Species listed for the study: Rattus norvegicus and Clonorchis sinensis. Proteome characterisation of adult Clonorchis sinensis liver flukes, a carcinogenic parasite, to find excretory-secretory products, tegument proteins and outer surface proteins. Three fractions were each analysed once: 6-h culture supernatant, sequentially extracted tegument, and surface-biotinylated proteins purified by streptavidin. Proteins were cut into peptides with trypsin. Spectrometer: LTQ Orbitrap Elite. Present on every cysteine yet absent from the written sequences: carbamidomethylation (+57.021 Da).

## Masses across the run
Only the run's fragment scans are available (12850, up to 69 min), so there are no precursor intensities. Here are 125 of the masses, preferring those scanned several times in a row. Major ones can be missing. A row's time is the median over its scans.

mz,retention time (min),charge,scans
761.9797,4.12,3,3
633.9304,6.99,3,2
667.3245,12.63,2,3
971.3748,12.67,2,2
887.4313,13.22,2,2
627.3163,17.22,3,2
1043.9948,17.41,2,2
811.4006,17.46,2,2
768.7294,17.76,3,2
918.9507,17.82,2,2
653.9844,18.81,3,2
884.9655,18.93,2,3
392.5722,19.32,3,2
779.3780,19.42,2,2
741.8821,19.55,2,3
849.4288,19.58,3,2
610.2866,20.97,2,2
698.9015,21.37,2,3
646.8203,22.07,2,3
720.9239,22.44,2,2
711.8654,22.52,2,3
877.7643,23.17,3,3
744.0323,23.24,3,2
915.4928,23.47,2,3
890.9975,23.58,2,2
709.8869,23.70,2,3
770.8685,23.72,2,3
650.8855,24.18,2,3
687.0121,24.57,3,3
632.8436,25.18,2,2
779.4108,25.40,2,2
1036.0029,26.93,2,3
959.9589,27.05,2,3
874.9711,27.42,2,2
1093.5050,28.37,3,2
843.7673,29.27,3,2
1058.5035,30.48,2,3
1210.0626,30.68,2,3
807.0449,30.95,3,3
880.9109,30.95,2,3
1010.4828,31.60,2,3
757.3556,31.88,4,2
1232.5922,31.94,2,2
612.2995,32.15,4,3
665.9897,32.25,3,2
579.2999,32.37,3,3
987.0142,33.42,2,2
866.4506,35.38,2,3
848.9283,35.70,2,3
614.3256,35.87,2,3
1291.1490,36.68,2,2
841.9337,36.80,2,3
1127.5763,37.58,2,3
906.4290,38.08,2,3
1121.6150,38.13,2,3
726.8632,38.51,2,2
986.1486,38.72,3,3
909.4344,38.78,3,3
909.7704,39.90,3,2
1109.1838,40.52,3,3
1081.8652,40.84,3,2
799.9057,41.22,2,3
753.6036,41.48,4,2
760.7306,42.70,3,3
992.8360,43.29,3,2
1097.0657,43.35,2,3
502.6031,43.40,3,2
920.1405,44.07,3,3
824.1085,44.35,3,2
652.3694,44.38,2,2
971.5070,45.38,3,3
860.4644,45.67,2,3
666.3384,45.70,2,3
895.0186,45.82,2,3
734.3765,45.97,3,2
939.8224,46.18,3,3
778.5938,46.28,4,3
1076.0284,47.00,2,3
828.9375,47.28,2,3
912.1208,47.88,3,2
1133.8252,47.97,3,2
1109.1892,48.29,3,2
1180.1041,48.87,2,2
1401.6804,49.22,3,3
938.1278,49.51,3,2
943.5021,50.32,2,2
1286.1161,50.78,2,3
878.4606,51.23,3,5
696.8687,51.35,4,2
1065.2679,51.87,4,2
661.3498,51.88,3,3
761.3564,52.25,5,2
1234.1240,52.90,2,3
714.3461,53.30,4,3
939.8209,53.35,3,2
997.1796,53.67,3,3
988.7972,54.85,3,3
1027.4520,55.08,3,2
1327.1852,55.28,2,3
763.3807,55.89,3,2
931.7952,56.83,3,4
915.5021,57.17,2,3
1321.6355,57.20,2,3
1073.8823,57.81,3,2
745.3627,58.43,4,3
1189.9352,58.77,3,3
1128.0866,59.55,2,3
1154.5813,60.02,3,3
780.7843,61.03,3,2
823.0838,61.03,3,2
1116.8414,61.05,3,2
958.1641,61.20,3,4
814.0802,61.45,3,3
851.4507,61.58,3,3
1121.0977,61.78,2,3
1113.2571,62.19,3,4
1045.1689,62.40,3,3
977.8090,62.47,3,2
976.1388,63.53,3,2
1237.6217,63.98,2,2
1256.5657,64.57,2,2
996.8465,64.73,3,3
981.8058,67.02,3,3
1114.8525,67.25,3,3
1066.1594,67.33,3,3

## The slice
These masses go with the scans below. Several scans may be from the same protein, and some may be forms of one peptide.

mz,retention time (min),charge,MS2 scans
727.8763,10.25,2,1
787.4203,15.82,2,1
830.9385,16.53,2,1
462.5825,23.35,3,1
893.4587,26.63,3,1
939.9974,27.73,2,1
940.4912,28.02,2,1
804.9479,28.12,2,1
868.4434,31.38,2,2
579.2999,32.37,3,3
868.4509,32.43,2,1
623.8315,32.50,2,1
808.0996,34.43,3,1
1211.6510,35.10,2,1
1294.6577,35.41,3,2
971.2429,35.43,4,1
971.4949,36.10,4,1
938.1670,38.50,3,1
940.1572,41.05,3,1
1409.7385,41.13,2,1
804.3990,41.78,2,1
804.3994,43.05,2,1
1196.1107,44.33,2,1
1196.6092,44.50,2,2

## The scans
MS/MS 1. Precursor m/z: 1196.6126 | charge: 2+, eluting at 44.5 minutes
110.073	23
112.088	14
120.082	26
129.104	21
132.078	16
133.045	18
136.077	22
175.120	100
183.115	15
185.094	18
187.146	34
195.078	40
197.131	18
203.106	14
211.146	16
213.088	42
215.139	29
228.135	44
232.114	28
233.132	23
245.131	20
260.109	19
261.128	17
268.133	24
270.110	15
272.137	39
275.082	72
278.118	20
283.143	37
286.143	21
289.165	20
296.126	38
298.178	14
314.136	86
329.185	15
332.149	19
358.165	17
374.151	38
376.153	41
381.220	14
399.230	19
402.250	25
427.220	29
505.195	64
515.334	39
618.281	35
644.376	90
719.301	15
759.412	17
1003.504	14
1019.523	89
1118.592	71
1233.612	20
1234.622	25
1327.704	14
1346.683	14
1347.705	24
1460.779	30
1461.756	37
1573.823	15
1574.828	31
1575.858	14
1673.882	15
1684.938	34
Ions assigned:
- y_1 +R, 175.120
- y_2 +N, 289.165
- y_3 +I, 402.250
- y_4 +I, 515.334
- y_5 +E, 644.376
- y_6 +D, 759.412
- y_8 +PY, 1019.523
- y_9 +V, 1118.592
- y_10 +D, 1233.612
- y_11 +L, 1346.683
- y_12 +N[Deamidated], 1461.756
- y_13 +I, 1574.828
- y_14 +V, 1673.882
- b_3 +ETT, 332.149
- b_6 +INC, 719.301
- y_2-NH3, 272.137
- b_2-H2O, 213.088
- b_3-H2O, 314.136
- b_4-H2O, 427.220
- a_2, 203.106
- TI-CO internal, 187.146
- VP internal, 197.131
- TI internal, 215.139
- IN internal, 228.135
- CV-CO internal, 232.114
- CV internal, 260.109
- NC internal, 275.082
- TIN internal, 329.185
- DEI internal, 358.165
- NCV internal, 374.151
- PYD internal, 376.153
- PYDE internal, 505.195
- PYDEI internal, 618.281
- Imm-R-NH3, 112.088
- Imm-C(cam), 133.045
- Imm-Y, 136.077
- y_10 iso1, 1234.622
Candidate: ETTINCVIN[Deamidated]LDVPYDEIINR
Match confidence: high, 85%
Close rivals: none found

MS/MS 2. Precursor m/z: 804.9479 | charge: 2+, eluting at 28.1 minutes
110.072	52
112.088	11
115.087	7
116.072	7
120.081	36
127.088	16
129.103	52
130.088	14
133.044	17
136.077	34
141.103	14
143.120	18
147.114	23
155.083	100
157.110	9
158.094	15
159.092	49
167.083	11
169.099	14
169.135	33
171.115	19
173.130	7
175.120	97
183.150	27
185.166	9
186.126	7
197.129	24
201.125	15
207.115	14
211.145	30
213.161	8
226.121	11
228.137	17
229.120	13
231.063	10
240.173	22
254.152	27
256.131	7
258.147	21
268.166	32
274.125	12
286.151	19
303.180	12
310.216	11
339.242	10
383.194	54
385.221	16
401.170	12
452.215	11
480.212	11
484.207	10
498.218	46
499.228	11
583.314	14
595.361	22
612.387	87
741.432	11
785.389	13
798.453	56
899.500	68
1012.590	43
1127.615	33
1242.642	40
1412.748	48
Ions assigned:
- y_1 +R, 175.120
- y_2 +Q, 303.180
- y_5 +PLV, 612.387
- y_6 +E, 741.432
- y_7 +G, 798.453
- y_8 +T, 899.500
- y_9 +I, 1012.590
- y_10 +D, 1127.615
- y_11 +D, 1242.642
- y_13 +GL, 1412.748
- b_2 +VP, 197.129
- b_3 +G, 254.152
- y_1-H2O, 157.110
- y_1-NH3, 158.094
- y_2-NH3, 286.151
- y_3-NH3, 385.221
- y_5-NH3, 595.361
- a_2, 169.135
- PGL internal, 268.166
- PLV internal, 310.216
- PGLD internal, 383.194
- GLDD internal, 401.170
- Imm-R-NH3, 112.088
Candidate: VPGLDDITGEPLVQR
Match confidence: very high, 99%
Close rivals: none found

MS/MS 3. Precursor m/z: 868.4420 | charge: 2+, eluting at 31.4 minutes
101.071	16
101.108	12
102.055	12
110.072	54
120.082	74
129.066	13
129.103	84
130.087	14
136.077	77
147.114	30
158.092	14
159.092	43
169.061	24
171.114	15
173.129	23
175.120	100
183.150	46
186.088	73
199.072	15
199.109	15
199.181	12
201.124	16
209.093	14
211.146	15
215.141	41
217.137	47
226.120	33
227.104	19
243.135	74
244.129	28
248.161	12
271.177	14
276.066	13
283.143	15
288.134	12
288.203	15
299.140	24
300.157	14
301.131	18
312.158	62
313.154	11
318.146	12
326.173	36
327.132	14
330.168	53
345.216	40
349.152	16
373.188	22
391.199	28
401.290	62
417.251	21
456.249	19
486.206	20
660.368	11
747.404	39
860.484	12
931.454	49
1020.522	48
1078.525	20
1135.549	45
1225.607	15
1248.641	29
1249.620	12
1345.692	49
Ions assigned:
- y_1 +R, 175.120
- y_2 +L, 288.203
- y_3 +L, 401.290
- y_6 +SGD, 660.368
- y_7 +S, 747.404
- y_8 +I, 860.484
- y_9 +C, 1020.522
- y_10 +D, 1135.549
- y_11 +L, 1248.641
- y_12 +P, 1345.692
- b_2 +KD, 244.129
- b_3 +F, 391.199
- y_1-NH3, 158.092
- y_2-NH3, 271.177
- b_2-H2O, 226.120
- b_2-NH3, 227.104
- b_3-H2O, 373.188
- a_1, 101.108
- PLD internal, 326.173
- PLDC internal, 486.206
- Imm-F, 120.082
Candidate: KDFPLDCISSGDLLR
Match confidence: very high, 99%
Close rivals: none found

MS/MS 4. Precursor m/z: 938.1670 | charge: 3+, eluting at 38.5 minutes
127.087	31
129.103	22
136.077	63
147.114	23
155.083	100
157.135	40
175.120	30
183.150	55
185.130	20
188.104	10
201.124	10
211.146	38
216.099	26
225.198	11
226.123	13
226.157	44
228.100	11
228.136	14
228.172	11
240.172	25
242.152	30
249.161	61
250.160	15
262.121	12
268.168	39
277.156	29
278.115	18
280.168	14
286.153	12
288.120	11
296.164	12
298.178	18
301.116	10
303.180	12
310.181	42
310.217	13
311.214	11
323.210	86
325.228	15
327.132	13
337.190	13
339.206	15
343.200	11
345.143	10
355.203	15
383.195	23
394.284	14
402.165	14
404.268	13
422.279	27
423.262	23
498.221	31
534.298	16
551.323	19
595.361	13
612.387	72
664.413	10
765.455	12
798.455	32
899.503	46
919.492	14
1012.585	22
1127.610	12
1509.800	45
Relative to scan 2, this peptide measures about 1203.60 Da heavier. Recurring here: scan 2's y_1, y_2, y_5, y_7, y_8, y_9 and y_10.
Ions assigned:
- y_1 +R, 175.120
- y_2 +Q, 303.180
- y_5 +PLV, 612.387
- y_7 +GE, 798.455
- y_8 +T, 899.503
- y_9 +I, 1012.585
- y_10 +D, 1127.610
- y_14, 1509.800
- b_2 +IY, 277.156
- y_2-NH3, 286.153
- y_5-NH3, 595.361
- a_2, 249.161
- PGL internal, 268.168
- TGE internal, 288.120
- PLV internal, 310.217
- PPK internal, 323.210
- PKV internal, 325.228
- NTE-H2O internal, 327.132
- NTE internal, 345.143
- PGLD internal, 383.195
- PPKV internal, 422.279
- PGLDD internal, 498.221
- Imm-Y, 136.077
Candidate: IYNTEFNPPKVPGLDDITGEPLVQR
Match confidence: high, 90%
Close rivals: none found

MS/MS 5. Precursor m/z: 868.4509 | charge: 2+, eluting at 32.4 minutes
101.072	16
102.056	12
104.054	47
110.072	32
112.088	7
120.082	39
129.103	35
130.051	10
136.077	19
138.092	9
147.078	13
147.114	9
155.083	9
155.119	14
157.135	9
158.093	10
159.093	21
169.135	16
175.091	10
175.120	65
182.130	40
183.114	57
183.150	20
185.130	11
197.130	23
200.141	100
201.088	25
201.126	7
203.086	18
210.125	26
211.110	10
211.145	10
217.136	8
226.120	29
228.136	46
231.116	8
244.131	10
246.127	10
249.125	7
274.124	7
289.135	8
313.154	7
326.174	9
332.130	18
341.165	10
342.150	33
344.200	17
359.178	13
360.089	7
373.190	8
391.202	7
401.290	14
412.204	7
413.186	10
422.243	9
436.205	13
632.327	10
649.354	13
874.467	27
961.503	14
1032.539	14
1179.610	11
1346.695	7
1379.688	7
Ions assigned:
- y_1 +R, 175.120
- y_3 +LL, 401.290
- b_2 +KD, 244.131
- b_3 +F, 391.202
- y_1-NH3, 158.093
- b_2-H2O, 226.120
- b_3-H2O, 373.190
- Imm-R-NH3, 112.088
- Imm-F, 120.082
Candidate: KDFPLDCISSGDLLR
Match confidence: very low, 35%
Close rivals: none found

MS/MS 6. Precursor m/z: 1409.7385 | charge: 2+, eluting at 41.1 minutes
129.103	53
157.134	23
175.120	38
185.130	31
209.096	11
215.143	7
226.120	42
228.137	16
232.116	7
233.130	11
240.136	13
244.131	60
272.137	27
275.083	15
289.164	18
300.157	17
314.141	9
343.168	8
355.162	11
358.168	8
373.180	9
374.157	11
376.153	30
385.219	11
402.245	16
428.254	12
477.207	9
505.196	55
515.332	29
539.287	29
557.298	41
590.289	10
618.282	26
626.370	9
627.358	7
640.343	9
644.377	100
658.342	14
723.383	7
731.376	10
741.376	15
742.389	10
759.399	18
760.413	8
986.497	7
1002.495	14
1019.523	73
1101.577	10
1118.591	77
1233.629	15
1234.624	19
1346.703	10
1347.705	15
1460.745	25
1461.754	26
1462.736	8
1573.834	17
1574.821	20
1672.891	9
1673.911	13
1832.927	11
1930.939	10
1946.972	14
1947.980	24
Relative to scan 1, this peptide measures about 426.25 Da heavier. Shared peaks include that scan's y_2, y_3, y_4, y_5, y_8, y_9, y_10 and y_11.
Ions assigned:
- y_1 +R, 175.120
- y_2 +N, 289.164
- y_3 +I, 402.245
- y_4 +I, 515.332
- y_5 +E, 644.377
- y_8 +PYD, 1019.523
- y_9 +V, 1118.591
- y_10 +D, 1233.629
- y_11 +L, 1346.703
- y_12 +N, 1460.745
- y_13 +I, 1573.834
- y_14 +V, 1672.891
- y_15 +C, 1832.927
- y_16 +N, 1946.972
- b_2 +AL, 185.130
- b_3 +D, 300.157
- b_4 +K, 428.254
- b_5 +E, 557.298
- b_6 +T, 658.342
- b_7 +T, 759.399
- y_2-NH3, 272.137
- y_3-NH3, 385.219
- y_5-H2O, 626.370
- y_5-NH3, 627.358
- y_8-NH3, 1002.495
- y_9-NH3, 1101.577
- b_5-H2O, 539.287
- b_7-H2O, 741.376
- a_2, 157.134
- IN internal, 228.137
- DK internal, 244.131
- NC internal, 275.083
- PYD internal, 376.153
- PYDE internal, 505.196
- PYDEI internal, 618.282
- y_10 iso1, 1234.624
- y_11 iso1, 1347.705
- y_12 iso1, 1461.754
- y_16 iso1, 1947.980
Candidate: ALDKETTINCVINLDVPYDEIINR
Match confidence: very high, 99%
Close rivals: none found

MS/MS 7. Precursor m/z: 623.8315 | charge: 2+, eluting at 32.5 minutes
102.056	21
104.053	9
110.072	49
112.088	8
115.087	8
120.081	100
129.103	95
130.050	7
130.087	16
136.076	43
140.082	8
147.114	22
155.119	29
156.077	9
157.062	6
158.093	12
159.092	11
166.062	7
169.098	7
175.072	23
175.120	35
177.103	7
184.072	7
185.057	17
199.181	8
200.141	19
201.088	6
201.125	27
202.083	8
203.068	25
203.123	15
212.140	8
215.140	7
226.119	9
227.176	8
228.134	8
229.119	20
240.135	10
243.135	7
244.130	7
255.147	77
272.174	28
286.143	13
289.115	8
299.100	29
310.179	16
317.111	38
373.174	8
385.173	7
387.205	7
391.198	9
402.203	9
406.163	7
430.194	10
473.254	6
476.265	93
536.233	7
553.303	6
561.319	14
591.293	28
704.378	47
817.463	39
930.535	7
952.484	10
Ions assigned:
- y_1 +R, 175.120
- y_2 +P, 272.174
- y_4 +GF, 476.265
- y_5 +D, 591.293
- y_6 +L, 704.378
- y_7 +L, 817.463
- b_2 +DS, 203.068
- b_3 +N, 317.111
- b_4 +L, 430.194
- y_1-NH3, 158.093
- y_2-NH3, 255.147
- b_2-H2O, 185.057
- b_3-H2O, 299.100
- a_2, 175.072
- a_3, 289.115
- a_4, 402.203
- SN-H2O internal, 184.072
- LL-CO internal, 199.181
- NL-CO internal, 200.141
- LD-CO internal, 201.125
- SN internal, 202.083
- LL internal, 227.176
- NL internal, 228.134
- LD internal, 229.119
- LDG internal, 286.143
- Imm-R-NH3, 112.088
- Imm-F, 120.081
Candidate: DSNLLLDGFPR
Match confidence: very high, 99%
Close rivals: none found

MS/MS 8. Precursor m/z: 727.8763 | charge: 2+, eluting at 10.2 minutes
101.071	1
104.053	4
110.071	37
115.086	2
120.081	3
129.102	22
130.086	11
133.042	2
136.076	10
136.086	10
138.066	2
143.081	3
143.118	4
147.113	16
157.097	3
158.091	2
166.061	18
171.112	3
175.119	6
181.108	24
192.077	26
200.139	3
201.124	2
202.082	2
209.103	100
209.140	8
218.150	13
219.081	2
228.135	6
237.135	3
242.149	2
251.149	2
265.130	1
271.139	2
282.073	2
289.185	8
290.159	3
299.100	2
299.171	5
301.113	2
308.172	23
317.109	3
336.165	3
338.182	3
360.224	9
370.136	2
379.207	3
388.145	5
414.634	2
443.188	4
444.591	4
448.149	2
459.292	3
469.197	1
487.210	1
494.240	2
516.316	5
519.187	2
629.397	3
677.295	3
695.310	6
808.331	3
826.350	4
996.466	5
Ions assigned:
- y_1 +K, 147.113
- y_2 +A, 218.150
- y_3 +A, 289.185
- y_4 +A, 360.224
- y_5 +V, 459.292
- y_6 +G, 516.316
- y_7 +I, 629.397
- b_2 +AH, 209.103
- b_3 +V, 308.172
- b_4 +A, 379.207
- b_5 +D, 494.240
- b_7 +NS, 695.310
- b_8 +M, 826.350
- b_10 +IG, 996.466
- y_1-H2O, 129.102
- y_1-NH3, 130.086
- y_2-H2O, 200.139
- y_2-NH3, 201.124
- b_3-H2O, 290.159
- b_7-H2O, 677.295
- a_2, 181.108
- AA-CO internal, 115.086
- AA internal, 143.081
- VA-CO internal, 143.118
- GV internal, 157.097
- VA internal, 171.112
- NS internal, 202.082
- HV-CO internal, 209.140
- SM internal, 219.081
- GVA internal, 228.135
- HV internal, 237.135
- VAA internal, 242.149
- DNS-H2O internal, 299.100
- GVAA internal, 299.171
- ADN internal, 301.113
- DNS internal, 317.109
- ADNS internal, 388.145
- DNSM internal, 448.149
- Imm-M, 104.053
- Imm-H, 110.071
Candidate: AHVADNSMIGVAAAK
Match confidence: very high, 99%
Close rivals: none found

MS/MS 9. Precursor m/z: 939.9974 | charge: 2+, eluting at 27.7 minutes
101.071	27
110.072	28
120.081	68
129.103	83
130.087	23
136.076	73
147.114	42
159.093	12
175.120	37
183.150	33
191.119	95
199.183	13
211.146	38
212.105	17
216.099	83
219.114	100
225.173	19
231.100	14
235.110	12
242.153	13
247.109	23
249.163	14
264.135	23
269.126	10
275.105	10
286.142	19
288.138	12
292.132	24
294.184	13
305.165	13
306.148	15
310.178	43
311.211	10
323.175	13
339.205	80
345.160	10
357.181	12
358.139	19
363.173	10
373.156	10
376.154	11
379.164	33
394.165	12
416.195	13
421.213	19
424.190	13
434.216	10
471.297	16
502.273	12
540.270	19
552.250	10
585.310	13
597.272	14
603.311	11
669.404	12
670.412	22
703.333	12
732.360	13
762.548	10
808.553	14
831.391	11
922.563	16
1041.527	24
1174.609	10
Ions assigned:
- y_1 +K, 147.114
- y_2 +Y, 310.178
- y_4 +TE, 540.270
- y_5 +Y, 703.333
- y_6 +Q, 831.391
- y_8 +PL, 1041.527
- y_9++ +K, 585.310
- b_2 +AF, 219.114
- b_3 +S, 306.148
- b_5 +QY, 597.272
- y_1-H2O, 129.103
- y_1-NH3, 130.087
- y_3-H2O, 421.213
- b_3-H2O, 288.138
- b_4-H2O, 416.195
- a_2, 191.119
- PLQ internal, 339.205
- YTE-H2O internal, 376.154
- SQY internal, 379.164
- YTE internal, 394.165
- PLQYTE internal, 732.360
- Imm-Q, 101.071
- Imm-F, 120.081
- Imm-Y, 136.076
Candidate: AFSQYLKPLQYTEYK
Match confidence: very high, 99%
Close rivals: none found

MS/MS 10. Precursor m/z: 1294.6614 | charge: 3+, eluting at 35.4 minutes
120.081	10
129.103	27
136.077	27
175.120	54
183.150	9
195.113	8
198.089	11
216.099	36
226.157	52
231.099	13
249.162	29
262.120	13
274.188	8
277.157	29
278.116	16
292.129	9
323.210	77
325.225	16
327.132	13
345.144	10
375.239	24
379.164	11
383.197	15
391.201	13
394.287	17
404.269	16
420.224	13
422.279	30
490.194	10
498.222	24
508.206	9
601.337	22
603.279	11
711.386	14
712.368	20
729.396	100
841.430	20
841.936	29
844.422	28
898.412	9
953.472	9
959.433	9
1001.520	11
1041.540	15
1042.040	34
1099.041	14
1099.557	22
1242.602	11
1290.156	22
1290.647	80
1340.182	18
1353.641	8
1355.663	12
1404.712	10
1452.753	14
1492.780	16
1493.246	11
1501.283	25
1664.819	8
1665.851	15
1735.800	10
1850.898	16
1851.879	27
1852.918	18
Ions assigned:
- y_1 +R, 175.120
- y_2 +V, 274.188
- y_3 +T, 375.239
- y_5 +PE, 601.337
- y_6 +Q, 729.396
- y_7 +D, 844.422
- y_14++, 841.430
- y_18++, 1041.540
- y_19++ +D, 1099.041
- y_23++, 1290.156
- b_2 +IY, 277.157
- b_3 +N, 391.201
- y_6-H2O, 711.386
- y_6-NH3, 712.368
- y_14-NH3, 1664.819
- y_16-NH3, 1850.898
- b_5-H2O, 603.279
- a_2, 249.162
- PPK internal, 323.210
- PKV internal, 325.225
- NTE-H2O internal, 327.132
- NTE internal, 345.144
- YNT internal, 379.164
- PGLD internal, 383.197
- PPKV internal, 422.279
- PGLDD internal, 498.222
- YNTE internal, 508.206
- Imm-F, 120.081
- Imm-Y, 136.077
- y_14++ iso1, 841.936
- y_18++ iso1, 1042.040
Candidate: IYNTEFNPPKVPGLDDITGEPLVQREDDQPETVR
Match confidence: high, 90%
Close rivals: none found

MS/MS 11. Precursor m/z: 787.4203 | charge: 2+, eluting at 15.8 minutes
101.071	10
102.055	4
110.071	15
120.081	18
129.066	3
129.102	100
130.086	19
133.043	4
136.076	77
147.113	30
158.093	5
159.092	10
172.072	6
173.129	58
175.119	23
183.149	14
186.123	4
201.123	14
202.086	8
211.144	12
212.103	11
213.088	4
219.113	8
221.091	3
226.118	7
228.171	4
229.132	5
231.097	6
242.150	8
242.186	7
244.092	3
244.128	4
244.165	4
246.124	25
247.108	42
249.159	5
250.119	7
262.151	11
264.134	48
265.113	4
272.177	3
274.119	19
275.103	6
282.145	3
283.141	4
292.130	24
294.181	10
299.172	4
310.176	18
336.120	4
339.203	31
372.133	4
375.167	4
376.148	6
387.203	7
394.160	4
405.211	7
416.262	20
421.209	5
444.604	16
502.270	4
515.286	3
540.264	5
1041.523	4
Compared with scan 9, the neutral mass is about 305.15 Da lighter. Shared peaks include scan 9's y_1, y_2, y_4 and y_8.
Ions assigned:
- y_1 +K, 147.113
- y_2 +Y, 310.176
- y_4 +TE, 540.264
- y_8, 1041.523
- b_2 +QY, 292.130
- b_3 +L, 405.211
- y_1-H2O, 129.102
- y_1-NH3, 130.086
- y_3-H2O, 421.209
- b_2-H2O, 274.119
- b_2-NH3, 275.103
- b_3-H2O, 387.203
- a_1, 101.071
- a_2, 264.134
- PLQ internal, 339.203
- YTE-H2O internal, 376.148
- YTE internal, 394.160
- Imm-E, 102.055
- Imm-Y, 136.076
Candidate: QYLKPLQYTEYK
Match confidence: very high, 99%
Close rivals: none found

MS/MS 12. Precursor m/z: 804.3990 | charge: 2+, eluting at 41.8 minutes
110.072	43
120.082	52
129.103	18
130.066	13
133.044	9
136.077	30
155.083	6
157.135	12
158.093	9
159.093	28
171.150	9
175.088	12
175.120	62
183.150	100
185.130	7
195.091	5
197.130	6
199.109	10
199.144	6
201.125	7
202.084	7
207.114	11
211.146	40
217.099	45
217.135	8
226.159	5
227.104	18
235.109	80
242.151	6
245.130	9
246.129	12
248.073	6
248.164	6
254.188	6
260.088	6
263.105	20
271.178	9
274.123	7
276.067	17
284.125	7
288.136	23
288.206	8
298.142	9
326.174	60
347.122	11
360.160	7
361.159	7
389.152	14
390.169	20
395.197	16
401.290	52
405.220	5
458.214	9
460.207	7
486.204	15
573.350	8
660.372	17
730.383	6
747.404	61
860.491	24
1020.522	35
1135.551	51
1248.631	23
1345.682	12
Compared with scan 3, the neutral mass is about 128.09 Da lighter. Shared peaks include scan 3's y_3, y_6, y_7, y_8, y_9, y_10, y_11 and y_12. Shifted by that mass: scan 3's b_3 to 263.105 (b_2 here).
Ions assigned:
- y_1 +R, 175.120
- y_2 +L, 288.206
- y_3 +L, 401.290
- y_6 +SGD, 660.372
- y_7 +S, 747.404
- y_8 +I, 860.491
- y_9 +C, 1020.522
- y_10 +D, 1135.551
- y_11 +L, 1248.631
- y_12 +P, 1345.682
- b_2 +DF, 263.105
- b_3 +P, 360.160
- y_1-NH3, 158.093
- y_2-NH3, 271.178
- y_7-NH3, 730.383
- a_2, 235.109
- PL-CO internal, 183.150
- IS internal, 201.125
- PL internal, 211.146
- FP-CO internal, 217.135
- FP internal, 245.130
- CI-CO internal, 246.129
- DC-CO internal, 248.073
- SGD internal, 260.088
- CI internal, 274.123
- DC internal, 276.067
- PLD internal, 326.174
- SSGD internal, 347.122
- CIS internal, 361.159
- LDC internal, 389.152
- PLDC internal, 486.204
- Imm-F, 120.082
- Imm-C(cam), 133.044
Candidate: DFPLDCISSGDLLR
Match confidence: very high, 99%
Close rivals: none found

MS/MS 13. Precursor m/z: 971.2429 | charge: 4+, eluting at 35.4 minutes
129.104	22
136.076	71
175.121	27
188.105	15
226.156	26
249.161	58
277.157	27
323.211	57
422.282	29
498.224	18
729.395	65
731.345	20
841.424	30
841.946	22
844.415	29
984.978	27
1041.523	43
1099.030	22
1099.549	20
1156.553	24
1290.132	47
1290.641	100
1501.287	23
The same neutral mass as scan 10, at another charge and at about the same time. Recurring here: that scan's b_2, y_1, y_6, y_7, y_14++, y_18++, y_19++ and y_23++.
Ions assigned:
- y_1 +R, 175.121
- y_6, 729.395
- y_7 +D, 844.415
- y_14++, 841.424
- y_17++ +TGE, 984.978
- y_18++ +I, 1041.523
- y_19++ +D, 1099.030
- y_20++ +D, 1156.553
- y_23++ +PGL, 1290.132
- b_2 +IY, 277.157
- a_2, 249.161
- PK internal, 226.156
- Imm-Y, 136.076
- y_23++ iso1, 1290.641
Candidate: IYNTEFNPPKVPGLDDITGEPLVQREDDQPETVR
Match confidence: high, 90%
Close rivals: none found

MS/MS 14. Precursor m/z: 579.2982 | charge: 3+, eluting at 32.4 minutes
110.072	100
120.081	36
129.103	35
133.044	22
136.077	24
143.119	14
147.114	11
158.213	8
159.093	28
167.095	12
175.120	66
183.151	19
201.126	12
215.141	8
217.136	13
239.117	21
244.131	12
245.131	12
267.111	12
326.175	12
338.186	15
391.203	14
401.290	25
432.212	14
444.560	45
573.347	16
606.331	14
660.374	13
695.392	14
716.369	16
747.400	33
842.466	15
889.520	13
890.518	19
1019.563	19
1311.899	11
The same neutral mass as scan 3, in a different charge state. Recurring here: that scan's b_2, b_3, y_1, y_3, y_6 and y_7.
Ions assigned:
- y_1 +R, 175.120
- y_3 +LL, 401.290
- y_5 +GD, 573.347
- y_6 +S, 660.374
- y_7 +S, 747.400
- b_2 +KD, 244.131
- b_3 +F, 391.203
- b_6 +PLD, 716.369
- PLD internal, 326.175
- Imm-F, 120.081
- Imm-C(cam), 133.044
Candidate: KDFPLDCISSGDLLR
Match confidence: very high, 99%
Close rivals: none found

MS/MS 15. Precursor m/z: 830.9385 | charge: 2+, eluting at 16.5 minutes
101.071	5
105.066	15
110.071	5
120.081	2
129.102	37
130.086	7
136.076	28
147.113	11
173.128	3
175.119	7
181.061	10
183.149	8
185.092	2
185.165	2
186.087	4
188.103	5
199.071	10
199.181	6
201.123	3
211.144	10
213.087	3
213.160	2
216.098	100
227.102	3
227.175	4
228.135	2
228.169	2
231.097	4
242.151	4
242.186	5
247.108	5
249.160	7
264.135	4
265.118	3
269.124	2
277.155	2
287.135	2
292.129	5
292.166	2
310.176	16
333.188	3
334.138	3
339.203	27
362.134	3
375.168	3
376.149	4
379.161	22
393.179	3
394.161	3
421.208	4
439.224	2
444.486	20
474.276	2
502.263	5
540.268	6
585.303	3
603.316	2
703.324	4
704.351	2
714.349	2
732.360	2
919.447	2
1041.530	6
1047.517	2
Compared with scan 11, the neutral mass is about 87.04 Da heavier. Shared peaks include that scan's y_1, y_2, y_4 and y_8. Moved by the same mass: scan 11's b_2 to 379.161 (b_3 here).
Ions assigned:
- y_1 +K, 147.113
- y_2 +Y, 310.176
- y_3 +E, 439.224
- y_4 +T, 540.268
- y_5 +Y, 703.324
- y_8 +PLQ, 1041.530
- b_2 +SQ, 216.098
- b_3 +Y, 379.161
- y_1-H2O, 129.102
- y_1-NH3, 130.086
- y_2-H2O, 292.166
- y_3-H2O, 421.208
- b_2-NH3, 199.071
- b_3-NH3, 362.134
- b_5-NH3, 603.316
- a_2, 188.103
- PL-CO internal, 183.149
- PL internal, 211.144
- TE-H2O internal, 213.087
- TE internal, 231.097
- LQ internal, 242.151
- LK internal, 242.186
- YT-H2O internal, 247.108
- YL-CO internal, 249.160
- QY-CO internal, 264.135
- YT internal, 265.118
- YL internal, 277.155
- QY internal, 292.129
- PLQ internal, 339.203
- QYT-H2O internal, 375.168
- YTE-H2O internal, 376.149
- QYT internal, 393.179
- YTE internal, 394.161
- PLQY internal, 502.263
- PLQYTE internal, 732.360
- Imm-Q, 101.071
- Imm-Y, 136.076
Candidate: SQYLKPLQYTEYK
Match confidence: very high, 99%
Close rivals: none found

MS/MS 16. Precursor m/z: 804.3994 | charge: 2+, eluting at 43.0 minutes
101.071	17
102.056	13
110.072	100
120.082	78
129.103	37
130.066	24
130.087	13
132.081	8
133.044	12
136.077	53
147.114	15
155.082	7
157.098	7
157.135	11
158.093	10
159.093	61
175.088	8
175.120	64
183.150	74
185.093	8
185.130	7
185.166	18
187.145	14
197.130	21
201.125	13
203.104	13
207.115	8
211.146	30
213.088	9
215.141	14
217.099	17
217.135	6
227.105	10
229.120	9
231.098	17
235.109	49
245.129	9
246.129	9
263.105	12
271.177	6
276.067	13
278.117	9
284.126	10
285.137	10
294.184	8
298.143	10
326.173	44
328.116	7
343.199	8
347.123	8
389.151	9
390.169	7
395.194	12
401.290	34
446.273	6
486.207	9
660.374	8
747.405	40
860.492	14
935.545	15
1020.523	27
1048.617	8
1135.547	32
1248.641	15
Same precursor as scan 12. The peaks in common include that scan's y_1, y_3, y_6, y_7, y_8, y_9, y_10 and y_11.
Ions assigned:
- y_1 +R, 175.120
- y_3 +LL, 401.290
- y_6 +SGD, 660.374
- y_7 +S, 747.405
- y_8 +I, 860.492
- y_9 +C, 1020.523
- y_10 +D, 1135.547
- y_11 +L, 1248.641
- b_2 +DF, 263.105
- y_1-NH3, 158.093
- y_2-NH3, 271.177
- a_2, 235.109
- PLD internal, 326.173
- SSGD internal, 347.123
- LDC internal, 389.151
- PLDC internal, 486.207
- Imm-F, 120.082
- Imm-C(cam), 133.044
Candidate: DFPLDCISSGDLLR
Match confidence: very high, 99%
Close rivals: none found

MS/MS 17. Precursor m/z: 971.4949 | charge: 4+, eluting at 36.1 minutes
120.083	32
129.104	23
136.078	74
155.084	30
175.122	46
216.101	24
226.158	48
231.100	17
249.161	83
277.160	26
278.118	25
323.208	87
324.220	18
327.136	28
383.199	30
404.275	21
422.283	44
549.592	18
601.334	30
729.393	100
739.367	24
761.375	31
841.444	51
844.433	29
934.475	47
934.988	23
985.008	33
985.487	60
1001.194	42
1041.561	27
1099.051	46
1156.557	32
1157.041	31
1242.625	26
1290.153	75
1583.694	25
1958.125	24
Ions assigned:
- y_1 +R, 175.122
- y_5, 601.334
- y_6 +Q, 729.393
- y_7 +D, 844.433
- y_14++, 841.444
- y_16++ +GE, 934.475
- y_17++ +T, 985.008
- y_18++ +I, 1041.561
- y_19++ +D, 1099.051
- y_20++ +D, 1156.557
- y_23++ +PGL, 1290.153
- b_2 +IY, 277.160
- a_2, 249.161
- PG internal, 155.084
- NT internal, 216.101
- PK internal, 226.158
- TE internal, 231.100
- YN internal, 278.118
- PGLD internal, 383.199
- PPKV internal, 422.283
- Imm-F, 120.083
- Imm-Y, 136.078
Candidate: IYNTEFNPPKVPGLDDITGEPLVQREDDQPETVR at M+1
Match confidence: low, 60%
Close rivals: IYN[Deamidated]TEFNPPKVPGLDDITGEPLVQREDDQPETVR (very low, 15%); IYNTEFN[Deamidated]PPKVPGLDDITGEPLVQREDDQPETVR (very low, 15%)

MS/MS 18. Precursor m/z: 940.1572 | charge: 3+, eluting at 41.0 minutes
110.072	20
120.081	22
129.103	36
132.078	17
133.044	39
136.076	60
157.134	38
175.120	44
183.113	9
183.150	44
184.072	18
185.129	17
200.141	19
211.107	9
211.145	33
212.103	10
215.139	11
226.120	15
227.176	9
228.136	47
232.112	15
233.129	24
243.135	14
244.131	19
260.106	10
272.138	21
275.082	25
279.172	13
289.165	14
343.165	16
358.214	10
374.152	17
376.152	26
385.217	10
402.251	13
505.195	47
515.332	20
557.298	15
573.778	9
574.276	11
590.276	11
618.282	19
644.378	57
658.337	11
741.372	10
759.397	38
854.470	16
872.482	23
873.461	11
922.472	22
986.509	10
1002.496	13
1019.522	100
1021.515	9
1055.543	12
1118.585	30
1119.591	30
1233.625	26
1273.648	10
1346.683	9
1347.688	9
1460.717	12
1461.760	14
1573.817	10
The same neutral mass as scan 6, at another charge and at about the same time. The peaks in common include that scan's y_4, y_5, y_8, y_9, y_10, y_11, y_12 and y_13.
Ions assigned:
- y_1 +R, 175.120
- y_2 +N, 289.165
- y_3 +I, 402.251
- y_4 +I, 515.332
- y_5 +E, 644.378
- y_7 +YD, 922.472
- y_8 +P, 1019.522
- y_9 +V, 1118.585
- y_10 +D, 1233.625
- y_11 +L, 1346.683
- y_12 +N, 1460.717
- y_13 +I, 1573.817
- b_2 +AL, 185.129
- b_5 +DKE, 557.298
- b_6 +T, 658.337
- b_7 +T, 759.397
- b_8 +I, 872.482
- b_9 +N, 986.509
- b_10++ +C, 573.778
- y_2-NH3, 272.138
- y_3-NH3, 385.217
- y_8-NH3, 1002.496
- b_7-H2O, 741.372
- b_8-H2O, 854.470
- b_18-H2O++, 1021.515
- a_2, 157.134
- IN-CO internal, 200.141
- TI internal, 215.139
- II internal, 227.176
- IN internal, 228.136
- CV-CO internal, 232.112
- EI internal, 243.135
- DK internal, 244.131
- CV internal, 260.106
- NC internal, 275.082
- NLD internal, 343.165
- NCV internal, 374.152
- PYD internal, 376.152
- PYDE internal, 505.195
- PYDEI internal, 618.282
- Imm-C(cam), 133.044
- Imm-Y, 136.076
- b_10++ iso1, 574.276
- y_9 iso1, 1119.591
- y_11 iso1, 1347.688
Candidate: ALDKETTINCVINLDVPYDEIINR
Match confidence: very high, 99%
Close rivals: none found

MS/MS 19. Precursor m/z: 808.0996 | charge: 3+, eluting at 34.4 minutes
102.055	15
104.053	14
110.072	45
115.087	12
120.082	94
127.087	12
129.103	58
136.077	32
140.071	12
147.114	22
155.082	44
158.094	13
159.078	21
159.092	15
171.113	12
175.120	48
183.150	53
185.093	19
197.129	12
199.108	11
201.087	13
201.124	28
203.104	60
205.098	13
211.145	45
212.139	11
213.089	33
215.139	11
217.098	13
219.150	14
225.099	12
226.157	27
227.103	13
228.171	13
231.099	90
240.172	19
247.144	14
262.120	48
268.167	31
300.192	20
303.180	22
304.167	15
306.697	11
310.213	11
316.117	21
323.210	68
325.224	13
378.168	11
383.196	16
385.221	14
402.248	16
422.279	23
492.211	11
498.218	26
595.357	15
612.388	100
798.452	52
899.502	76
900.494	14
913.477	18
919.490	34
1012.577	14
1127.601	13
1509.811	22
Relative to scan 4, the neutral mass is about 390.20 Da lighter. Recurring here: that scan's y_1, y_2, y_5, y_7, y_8, y_9, y_10 and y_14.
Ions assigned:
- y_1 +R, 175.120
- y_2 +Q, 303.180
- y_3 +V, 402.248
- y_5 +PL, 612.388
- y_5++, 306.697
- y_7 +GE, 798.452
- y_8 +T, 899.502
- y_9 +I, 1012.577
- y_10 +D, 1127.601
- y_14, 1509.811
- b_2 +TE, 231.099
- b_3 +F, 378.168
- b_4 +N, 492.211
- b_8, 913.477
- y_1-NH3, 158.094
- y_3-NH3, 385.221
- y_5-NH3, 595.357
- b_2-H2O, 213.089
- a_2, 203.104
- PG-CO internal, 127.087
- PG internal, 155.082
- TG internal, 159.078
- GL internal, 171.113
- PL-CO internal, 183.150
- VP internal, 197.129
- EP-CO internal, 199.108
- PL internal, 211.145
- IT internal, 215.139
- PK internal, 226.157
- EP internal, 227.103
- KV internal, 228.171
- FN internal, 262.120
- PGL internal, 268.167
- PLV internal, 310.213
- PPK internal, 323.210
- PKV internal, 325.224
- PGLD internal, 383.196
- PPKV internal, 422.279
- Imm-E, 102.055
- Imm-F, 120.082
Candidate: TEFNPPKVPGLDDITGEPLVQR
Match confidence: very high, 99%
Close rivals: none found

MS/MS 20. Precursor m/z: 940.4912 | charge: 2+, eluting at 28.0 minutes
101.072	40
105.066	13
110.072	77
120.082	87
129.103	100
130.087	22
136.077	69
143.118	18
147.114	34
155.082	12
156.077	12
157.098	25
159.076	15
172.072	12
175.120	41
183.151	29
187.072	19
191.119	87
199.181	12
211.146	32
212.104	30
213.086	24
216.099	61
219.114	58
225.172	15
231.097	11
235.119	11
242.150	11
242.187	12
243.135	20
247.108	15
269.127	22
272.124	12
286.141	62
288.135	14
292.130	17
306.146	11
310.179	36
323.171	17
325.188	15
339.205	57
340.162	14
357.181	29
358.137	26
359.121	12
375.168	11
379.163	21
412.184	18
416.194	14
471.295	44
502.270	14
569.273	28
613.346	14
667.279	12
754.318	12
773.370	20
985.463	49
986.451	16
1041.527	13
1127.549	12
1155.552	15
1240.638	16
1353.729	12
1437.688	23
Ions assigned:
- y_1 +K, 147.114
- y_2 +Y, 310.179
- y_8, 1041.527
- b_2 +AF, 219.114
- b_3 +S, 306.146
- y_1-H2O, 129.103
- y_1-NH3, 130.087
- b_3-H2O, 288.135
- b_4-H2O, 416.194
- a_2, 191.119
- PLQ internal, 339.205
- SQY internal, 379.163
- PLQY internal, 502.270
- Imm-Q, 101.072
- Imm-F, 120.082
- Imm-Y, 136.077
Candidate: AFSQYLKPLQYTEYK at M+1
Match confidence: very low, 35%
Close rivals: AFSQ[Deamidated]YLKPLQYTEYK (very low, 10%)

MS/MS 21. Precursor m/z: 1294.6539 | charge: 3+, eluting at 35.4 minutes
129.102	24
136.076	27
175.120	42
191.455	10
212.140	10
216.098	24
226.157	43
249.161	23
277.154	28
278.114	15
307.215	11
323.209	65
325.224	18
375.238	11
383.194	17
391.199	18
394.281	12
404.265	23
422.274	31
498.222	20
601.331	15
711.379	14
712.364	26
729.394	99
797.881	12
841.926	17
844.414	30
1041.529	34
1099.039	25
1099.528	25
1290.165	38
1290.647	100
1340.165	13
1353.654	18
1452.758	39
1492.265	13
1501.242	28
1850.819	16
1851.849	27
Same neutral mass as scan 13, in a different charge state and at about the same time. Shared peaks include that scan's b_2, y_1, y_6, y_7, y_18++ and y_19++.
Ions assigned:
- y_1 +R, 175.120
- y_3 +TV, 375.238
- y_5 +PE, 601.331
- y_6 +Q, 729.394
- y_7 +D, 844.414
- y_18++, 1041.529
- y_19++ +D, 1099.039
- b_2 +IY, 277.154
- b_3 +N, 391.199
- y_6-H2O, 711.379
- y_6-NH3, 712.364
- y_27-NH3++, 1492.265
- a_2, 249.161
- PPK internal, 323.209
- PKV internal, 325.224
- PGLD internal, 383.194
- PPKV internal, 422.274
- PGLDD internal, 498.222
- Imm-Y, 136.076
Candidate: IYNTEFNPPKVPGLDDITGEPLVQREDDQPETVR
Match confidence: high, 90%
Close rivals: none found

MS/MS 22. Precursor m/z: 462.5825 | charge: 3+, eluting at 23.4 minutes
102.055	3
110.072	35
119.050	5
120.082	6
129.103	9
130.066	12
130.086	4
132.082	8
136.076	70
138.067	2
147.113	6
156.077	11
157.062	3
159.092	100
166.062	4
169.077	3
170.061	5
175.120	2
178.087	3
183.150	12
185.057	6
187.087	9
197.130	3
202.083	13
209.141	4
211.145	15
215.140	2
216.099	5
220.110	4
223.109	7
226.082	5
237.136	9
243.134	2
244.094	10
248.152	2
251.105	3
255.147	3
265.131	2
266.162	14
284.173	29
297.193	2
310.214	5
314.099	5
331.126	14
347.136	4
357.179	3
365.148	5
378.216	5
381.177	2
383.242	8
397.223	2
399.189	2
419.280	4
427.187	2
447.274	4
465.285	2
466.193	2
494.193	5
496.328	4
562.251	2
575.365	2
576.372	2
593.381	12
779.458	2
Ions assigned:
- y_1 +K, 147.113
- y_2 +H, 284.173
- y_3 +V, 383.242
- y_4 +L, 496.328
- y_5 +P, 593.381
- y_5++, 297.193
- y_6 +W, 779.458
- b_2 +YS, 251.105
- b_3 +N, 365.148
- b_4 +E, 494.193
- y_1-H2O, 129.103
- y_1-NH3, 130.086
- y_2-H2O, 266.162
- b_3-H2O, 347.136
- a_2, 223.109
- a_4, 466.193
- PL-CO internal, 183.150
- SN internal, 202.083
- VH-CO internal, 209.141
- PL internal, 211.145
- EL-CO internal, 215.140
- NE-CO internal, 216.099
- NE-H2O internal, 226.082
- VH internal, 237.136
- EL internal, 243.134
- NE internal, 244.094
- PLV internal, 310.214
- SNE internal, 331.126
- NEL internal, 357.179
- LWP internal, 397.223
- PLVH internal, 447.274
- Imm-E, 102.055
- Imm-H, 110.072
- Imm-Y, 136.076
- Imm-W, 159.092
Candidate: YSNELWPLVHK
Match confidence: very high, 99%
Close rivals: none found

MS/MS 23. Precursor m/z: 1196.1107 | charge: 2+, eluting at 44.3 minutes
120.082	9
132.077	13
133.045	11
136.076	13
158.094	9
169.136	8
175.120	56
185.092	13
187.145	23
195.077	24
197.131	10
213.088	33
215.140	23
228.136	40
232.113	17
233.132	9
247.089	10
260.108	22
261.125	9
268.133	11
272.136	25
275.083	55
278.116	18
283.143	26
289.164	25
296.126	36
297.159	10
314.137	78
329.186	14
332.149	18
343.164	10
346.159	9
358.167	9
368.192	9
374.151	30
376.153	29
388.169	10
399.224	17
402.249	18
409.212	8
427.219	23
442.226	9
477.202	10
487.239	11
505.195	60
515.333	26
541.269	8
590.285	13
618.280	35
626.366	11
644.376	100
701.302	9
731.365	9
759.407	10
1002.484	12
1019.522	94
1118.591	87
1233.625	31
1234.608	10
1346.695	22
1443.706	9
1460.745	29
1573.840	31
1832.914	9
Against scan 1, the neutral mass is about 1.00 Da lighter. The peaks in common include scan 1's y_3, y_4, y_5, y_6, y_8, y_9, y_10 and y_11. Shifted by that mass: that scan's y_12 to 1460.745, y_13 to 1573.840.
Ions assigned:
- y_1 +R, 175.120
- y_2 +N, 289.164
- y_3 +I, 402.249
- y_4 +I, 515.333
- y_5 +E, 644.376
- y_6 +D, 759.407
- y_8 +PY, 1019.522
- y_9 +V, 1118.591
- y_10 +D, 1233.625
- y_11 +L, 1346.695
- y_12 +N, 1460.745
- y_13 +I, 1573.840
- b_3 +ETT, 332.149
- y_1-NH3, 158.094
- y_2-NH3, 272.136
- y_5-H2O, 626.366
- b_2-H2O, 213.088
- b_3-H2O, 314.137
- b_4-H2O, 427.219
- b_5-H2O, 541.269
- b_6-H2O, 701.302
- VP-CO internal, 169.136
- TI-CO internal, 187.145
- VP internal, 197.131
- TI internal, 215.140
- IN internal, 228.136
- CV-CO internal, 232.113
- PY-CO internal, 233.132
- NC-CO internal, 247.089
- CV internal, 260.108
- PY internal, 261.125
- NC internal, 275.083
- TIN internal, 329.186
- NLD internal, 343.164
- NCV internal, 374.151
- PYD internal, 376.153
- INC internal, 388.169
- INCV internal, 487.239
- PYDE internal, 505.195
- PYDEI internal, 618.280
- PYDEII internal, 731.365
- Imm-C(cam), 133.045
- Imm-Y, 136.076
Candidate: ETTINCVINLDVPYDEIINR
Match confidence: very high, 99%
Close rivals: none found

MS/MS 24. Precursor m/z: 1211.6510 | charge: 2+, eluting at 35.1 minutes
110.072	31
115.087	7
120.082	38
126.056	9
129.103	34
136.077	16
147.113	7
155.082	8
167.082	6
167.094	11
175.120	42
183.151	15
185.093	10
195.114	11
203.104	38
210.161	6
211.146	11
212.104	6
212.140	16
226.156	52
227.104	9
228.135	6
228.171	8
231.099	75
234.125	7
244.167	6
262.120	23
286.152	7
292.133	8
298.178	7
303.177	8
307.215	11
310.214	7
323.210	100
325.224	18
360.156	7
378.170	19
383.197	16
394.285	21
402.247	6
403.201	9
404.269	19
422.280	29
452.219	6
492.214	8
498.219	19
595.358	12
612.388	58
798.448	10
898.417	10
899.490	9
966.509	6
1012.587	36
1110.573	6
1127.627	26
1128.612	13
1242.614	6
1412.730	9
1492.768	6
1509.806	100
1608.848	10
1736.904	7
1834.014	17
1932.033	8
The same neutral mass as scan 19, at another charge. The peaks in common include scan 19's y_1, y_2, y_3, y_5, y_7, y_8, y_9 and y_14.
Ions assigned:
- y_1 +R, 175.120
- y_2 +Q, 303.177
- y_3 +V, 402.247
- y_5 +PL, 612.388
- y_7 +GE, 798.448
- y_8 +T, 899.490
- y_9 +I, 1012.587
- y_10 +D, 1127.627
- y_11 +D, 1242.614
- y_13 +GL, 1412.730
- y_14 +P, 1509.806
- y_15 +V, 1608.848
- y_17 +PK, 1834.014
- b_2 +TE, 231.099
- b_3 +F, 378.170
- b_4 +N, 492.214
- y_2-NH3, 286.152
- y_5-NH3, 595.358
- y_10-NH3, 1110.573
- y_14-NH3, 1492.768
- b_3-H2O, 360.156
- a_2, 203.104
- PG internal, 155.082
- PL-CO internal, 183.151
- PP internal, 195.114
- PL internal, 211.146
- NP internal, 212.104
- PK internal, 226.156
- EP internal, 227.104
- VQ internal, 228.135
- KV internal, 228.171
- FN-CO internal, 234.125
- FN internal, 262.120
- PLV internal, 310.214
- PPK internal, 323.210
- PKV internal, 325.224
- PGLD internal, 383.197
- PPKV internal, 422.280
- PGLDD internal, 498.219
- Imm-F, 120.082
Candidate: TEFNPPKVPGLDDITGEPLVQR
Match confidence: very high, 99%
Close rivals: none found

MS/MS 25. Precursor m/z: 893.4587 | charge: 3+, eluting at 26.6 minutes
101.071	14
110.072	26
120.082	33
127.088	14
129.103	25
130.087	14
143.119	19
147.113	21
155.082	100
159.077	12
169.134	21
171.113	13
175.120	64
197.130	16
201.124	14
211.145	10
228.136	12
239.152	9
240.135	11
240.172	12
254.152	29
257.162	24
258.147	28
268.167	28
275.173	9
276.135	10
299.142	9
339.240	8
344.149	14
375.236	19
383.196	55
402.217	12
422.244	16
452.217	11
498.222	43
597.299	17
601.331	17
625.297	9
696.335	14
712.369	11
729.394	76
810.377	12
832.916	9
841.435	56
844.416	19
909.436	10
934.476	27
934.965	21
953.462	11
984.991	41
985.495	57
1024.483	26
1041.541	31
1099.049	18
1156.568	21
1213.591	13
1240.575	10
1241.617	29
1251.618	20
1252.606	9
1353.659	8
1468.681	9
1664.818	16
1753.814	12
Relative to scan 2, the neutral mass is about 1069.47 Da heavier. Recurring here: scan 2's b_2, b_3 and y_1.
Ions assigned:
- y_1 +R, 175.120
- y_3 +TV, 375.236
- y_5 +PE, 601.331
- y_6 +Q, 729.394
- y_7 +D, 844.416
- y_14++, 841.435
- y_16++ +GE, 934.476
- y_17++ +T, 984.991
- y_18++ +I, 1041.541
- y_19++ +D, 1099.049
- y_20++ +D, 1156.568
- y_22++ +GL, 1241.617
- b_2 +VP, 197.130
- b_3 +G, 254.152
- b_6 +LDD, 597.299
- b_23++, 1252.606
- y_2-NH3, 257.162
- y_6-NH3, 712.369
- y_14-NH3, 1664.818
- y_14-NH3++, 832.916
- b_17-NH3++, 909.436
- a_2, 169.134
- PG-CO internal, 127.088
- GL-CO internal, 143.119
- PG internal, 155.082
- TG internal, 159.077
- GL internal, 171.113
- TV internal, 201.124
- PL internal, 211.145
- VQ internal, 228.136
- PGL internal, 268.167
- LDD internal, 344.149
- PGLD internal, 383.196
- PGLDD internal, 498.222
- Imm-Q, 101.071
- y_17++ iso1, 985.495
Candidate: VPGLDDITGEPLVQREDDQPETVR
Match confidence: very high, 99%
Close rivals: none found

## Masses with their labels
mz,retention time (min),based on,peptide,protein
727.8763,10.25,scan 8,AHVADNSMIGVAAAK,AK3
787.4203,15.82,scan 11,QYLKPLQYTEYK,AK3
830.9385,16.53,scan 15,SQYLKPLQYTEYK,AK3
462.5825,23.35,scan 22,YSNELWPLVHK,AK3
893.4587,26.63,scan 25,VPGLDDITGEPLVQREDDQPETVR,AK3
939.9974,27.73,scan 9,AFSQYLKPLQYTEYK,AK3
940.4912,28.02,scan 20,AFSQYLKPLQYTEYK at M+1 (only a guess),"AK3, if the peptide is right"
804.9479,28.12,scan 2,VPGLDDITGEPLVQR,AK3
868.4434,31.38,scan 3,KDFPLDCISSGDLLR,AK3
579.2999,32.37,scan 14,KDFPLDCISSGDLLR,AK3
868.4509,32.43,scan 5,KDFPLDCISSGDLLR (only a guess),"AK3, if the peptide is right"
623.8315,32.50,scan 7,DSNLLLDGFPR,AK3
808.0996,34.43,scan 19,TEFNPPKVPGLDDITGEPLVQR,AK3
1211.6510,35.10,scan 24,TEFNPPKVPGLDDITGEPLVQR,AK3
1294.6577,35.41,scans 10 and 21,IYNTEFNPPKVPGLDDITGEPLVQREDDQPETVR,AK3
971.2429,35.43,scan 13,IYNTEFNPPKVPGLDDITGEPLVQREDDQPETVR,AK3
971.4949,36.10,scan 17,IYNTEFNPPKVPGLDDITGEPLVQREDDQPETVR at M+1 (uncertain),AK3
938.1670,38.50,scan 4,IYNTEFNPPKVPGLDDITGEPLVQR,AK3
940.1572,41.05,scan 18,ALDKETTINCVINLDVPYDEIINR,AK3
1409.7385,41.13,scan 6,ALDKETTINCVINLDVPYDEIINR,AK3
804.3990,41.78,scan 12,DFPLDCISSGDLLR,AK3
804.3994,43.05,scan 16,DFPLDCISSGDLLR,AK3
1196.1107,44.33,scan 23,ETTINCVINLDVPYDEIINR,AK3
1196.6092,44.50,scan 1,ETTINCVIN[Deamidated]LDVPYDEIINR,AK3

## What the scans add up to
- Scans 1, 2, 3, 4, 6, 7, 8, 9, 10, 11, 12, 13, 14, 15, 16, 17, 18, 19, 21, 22, 23, 24 and 25: 15 peptides of GTP:AMP phosphotransferase, mitochondrial (AK3, Q564A6). These scans cover residues 32-61, 87-97, 104-127, 140-173 and 203-228 of its 228 residues. Scans 5 and 20 may belong here too.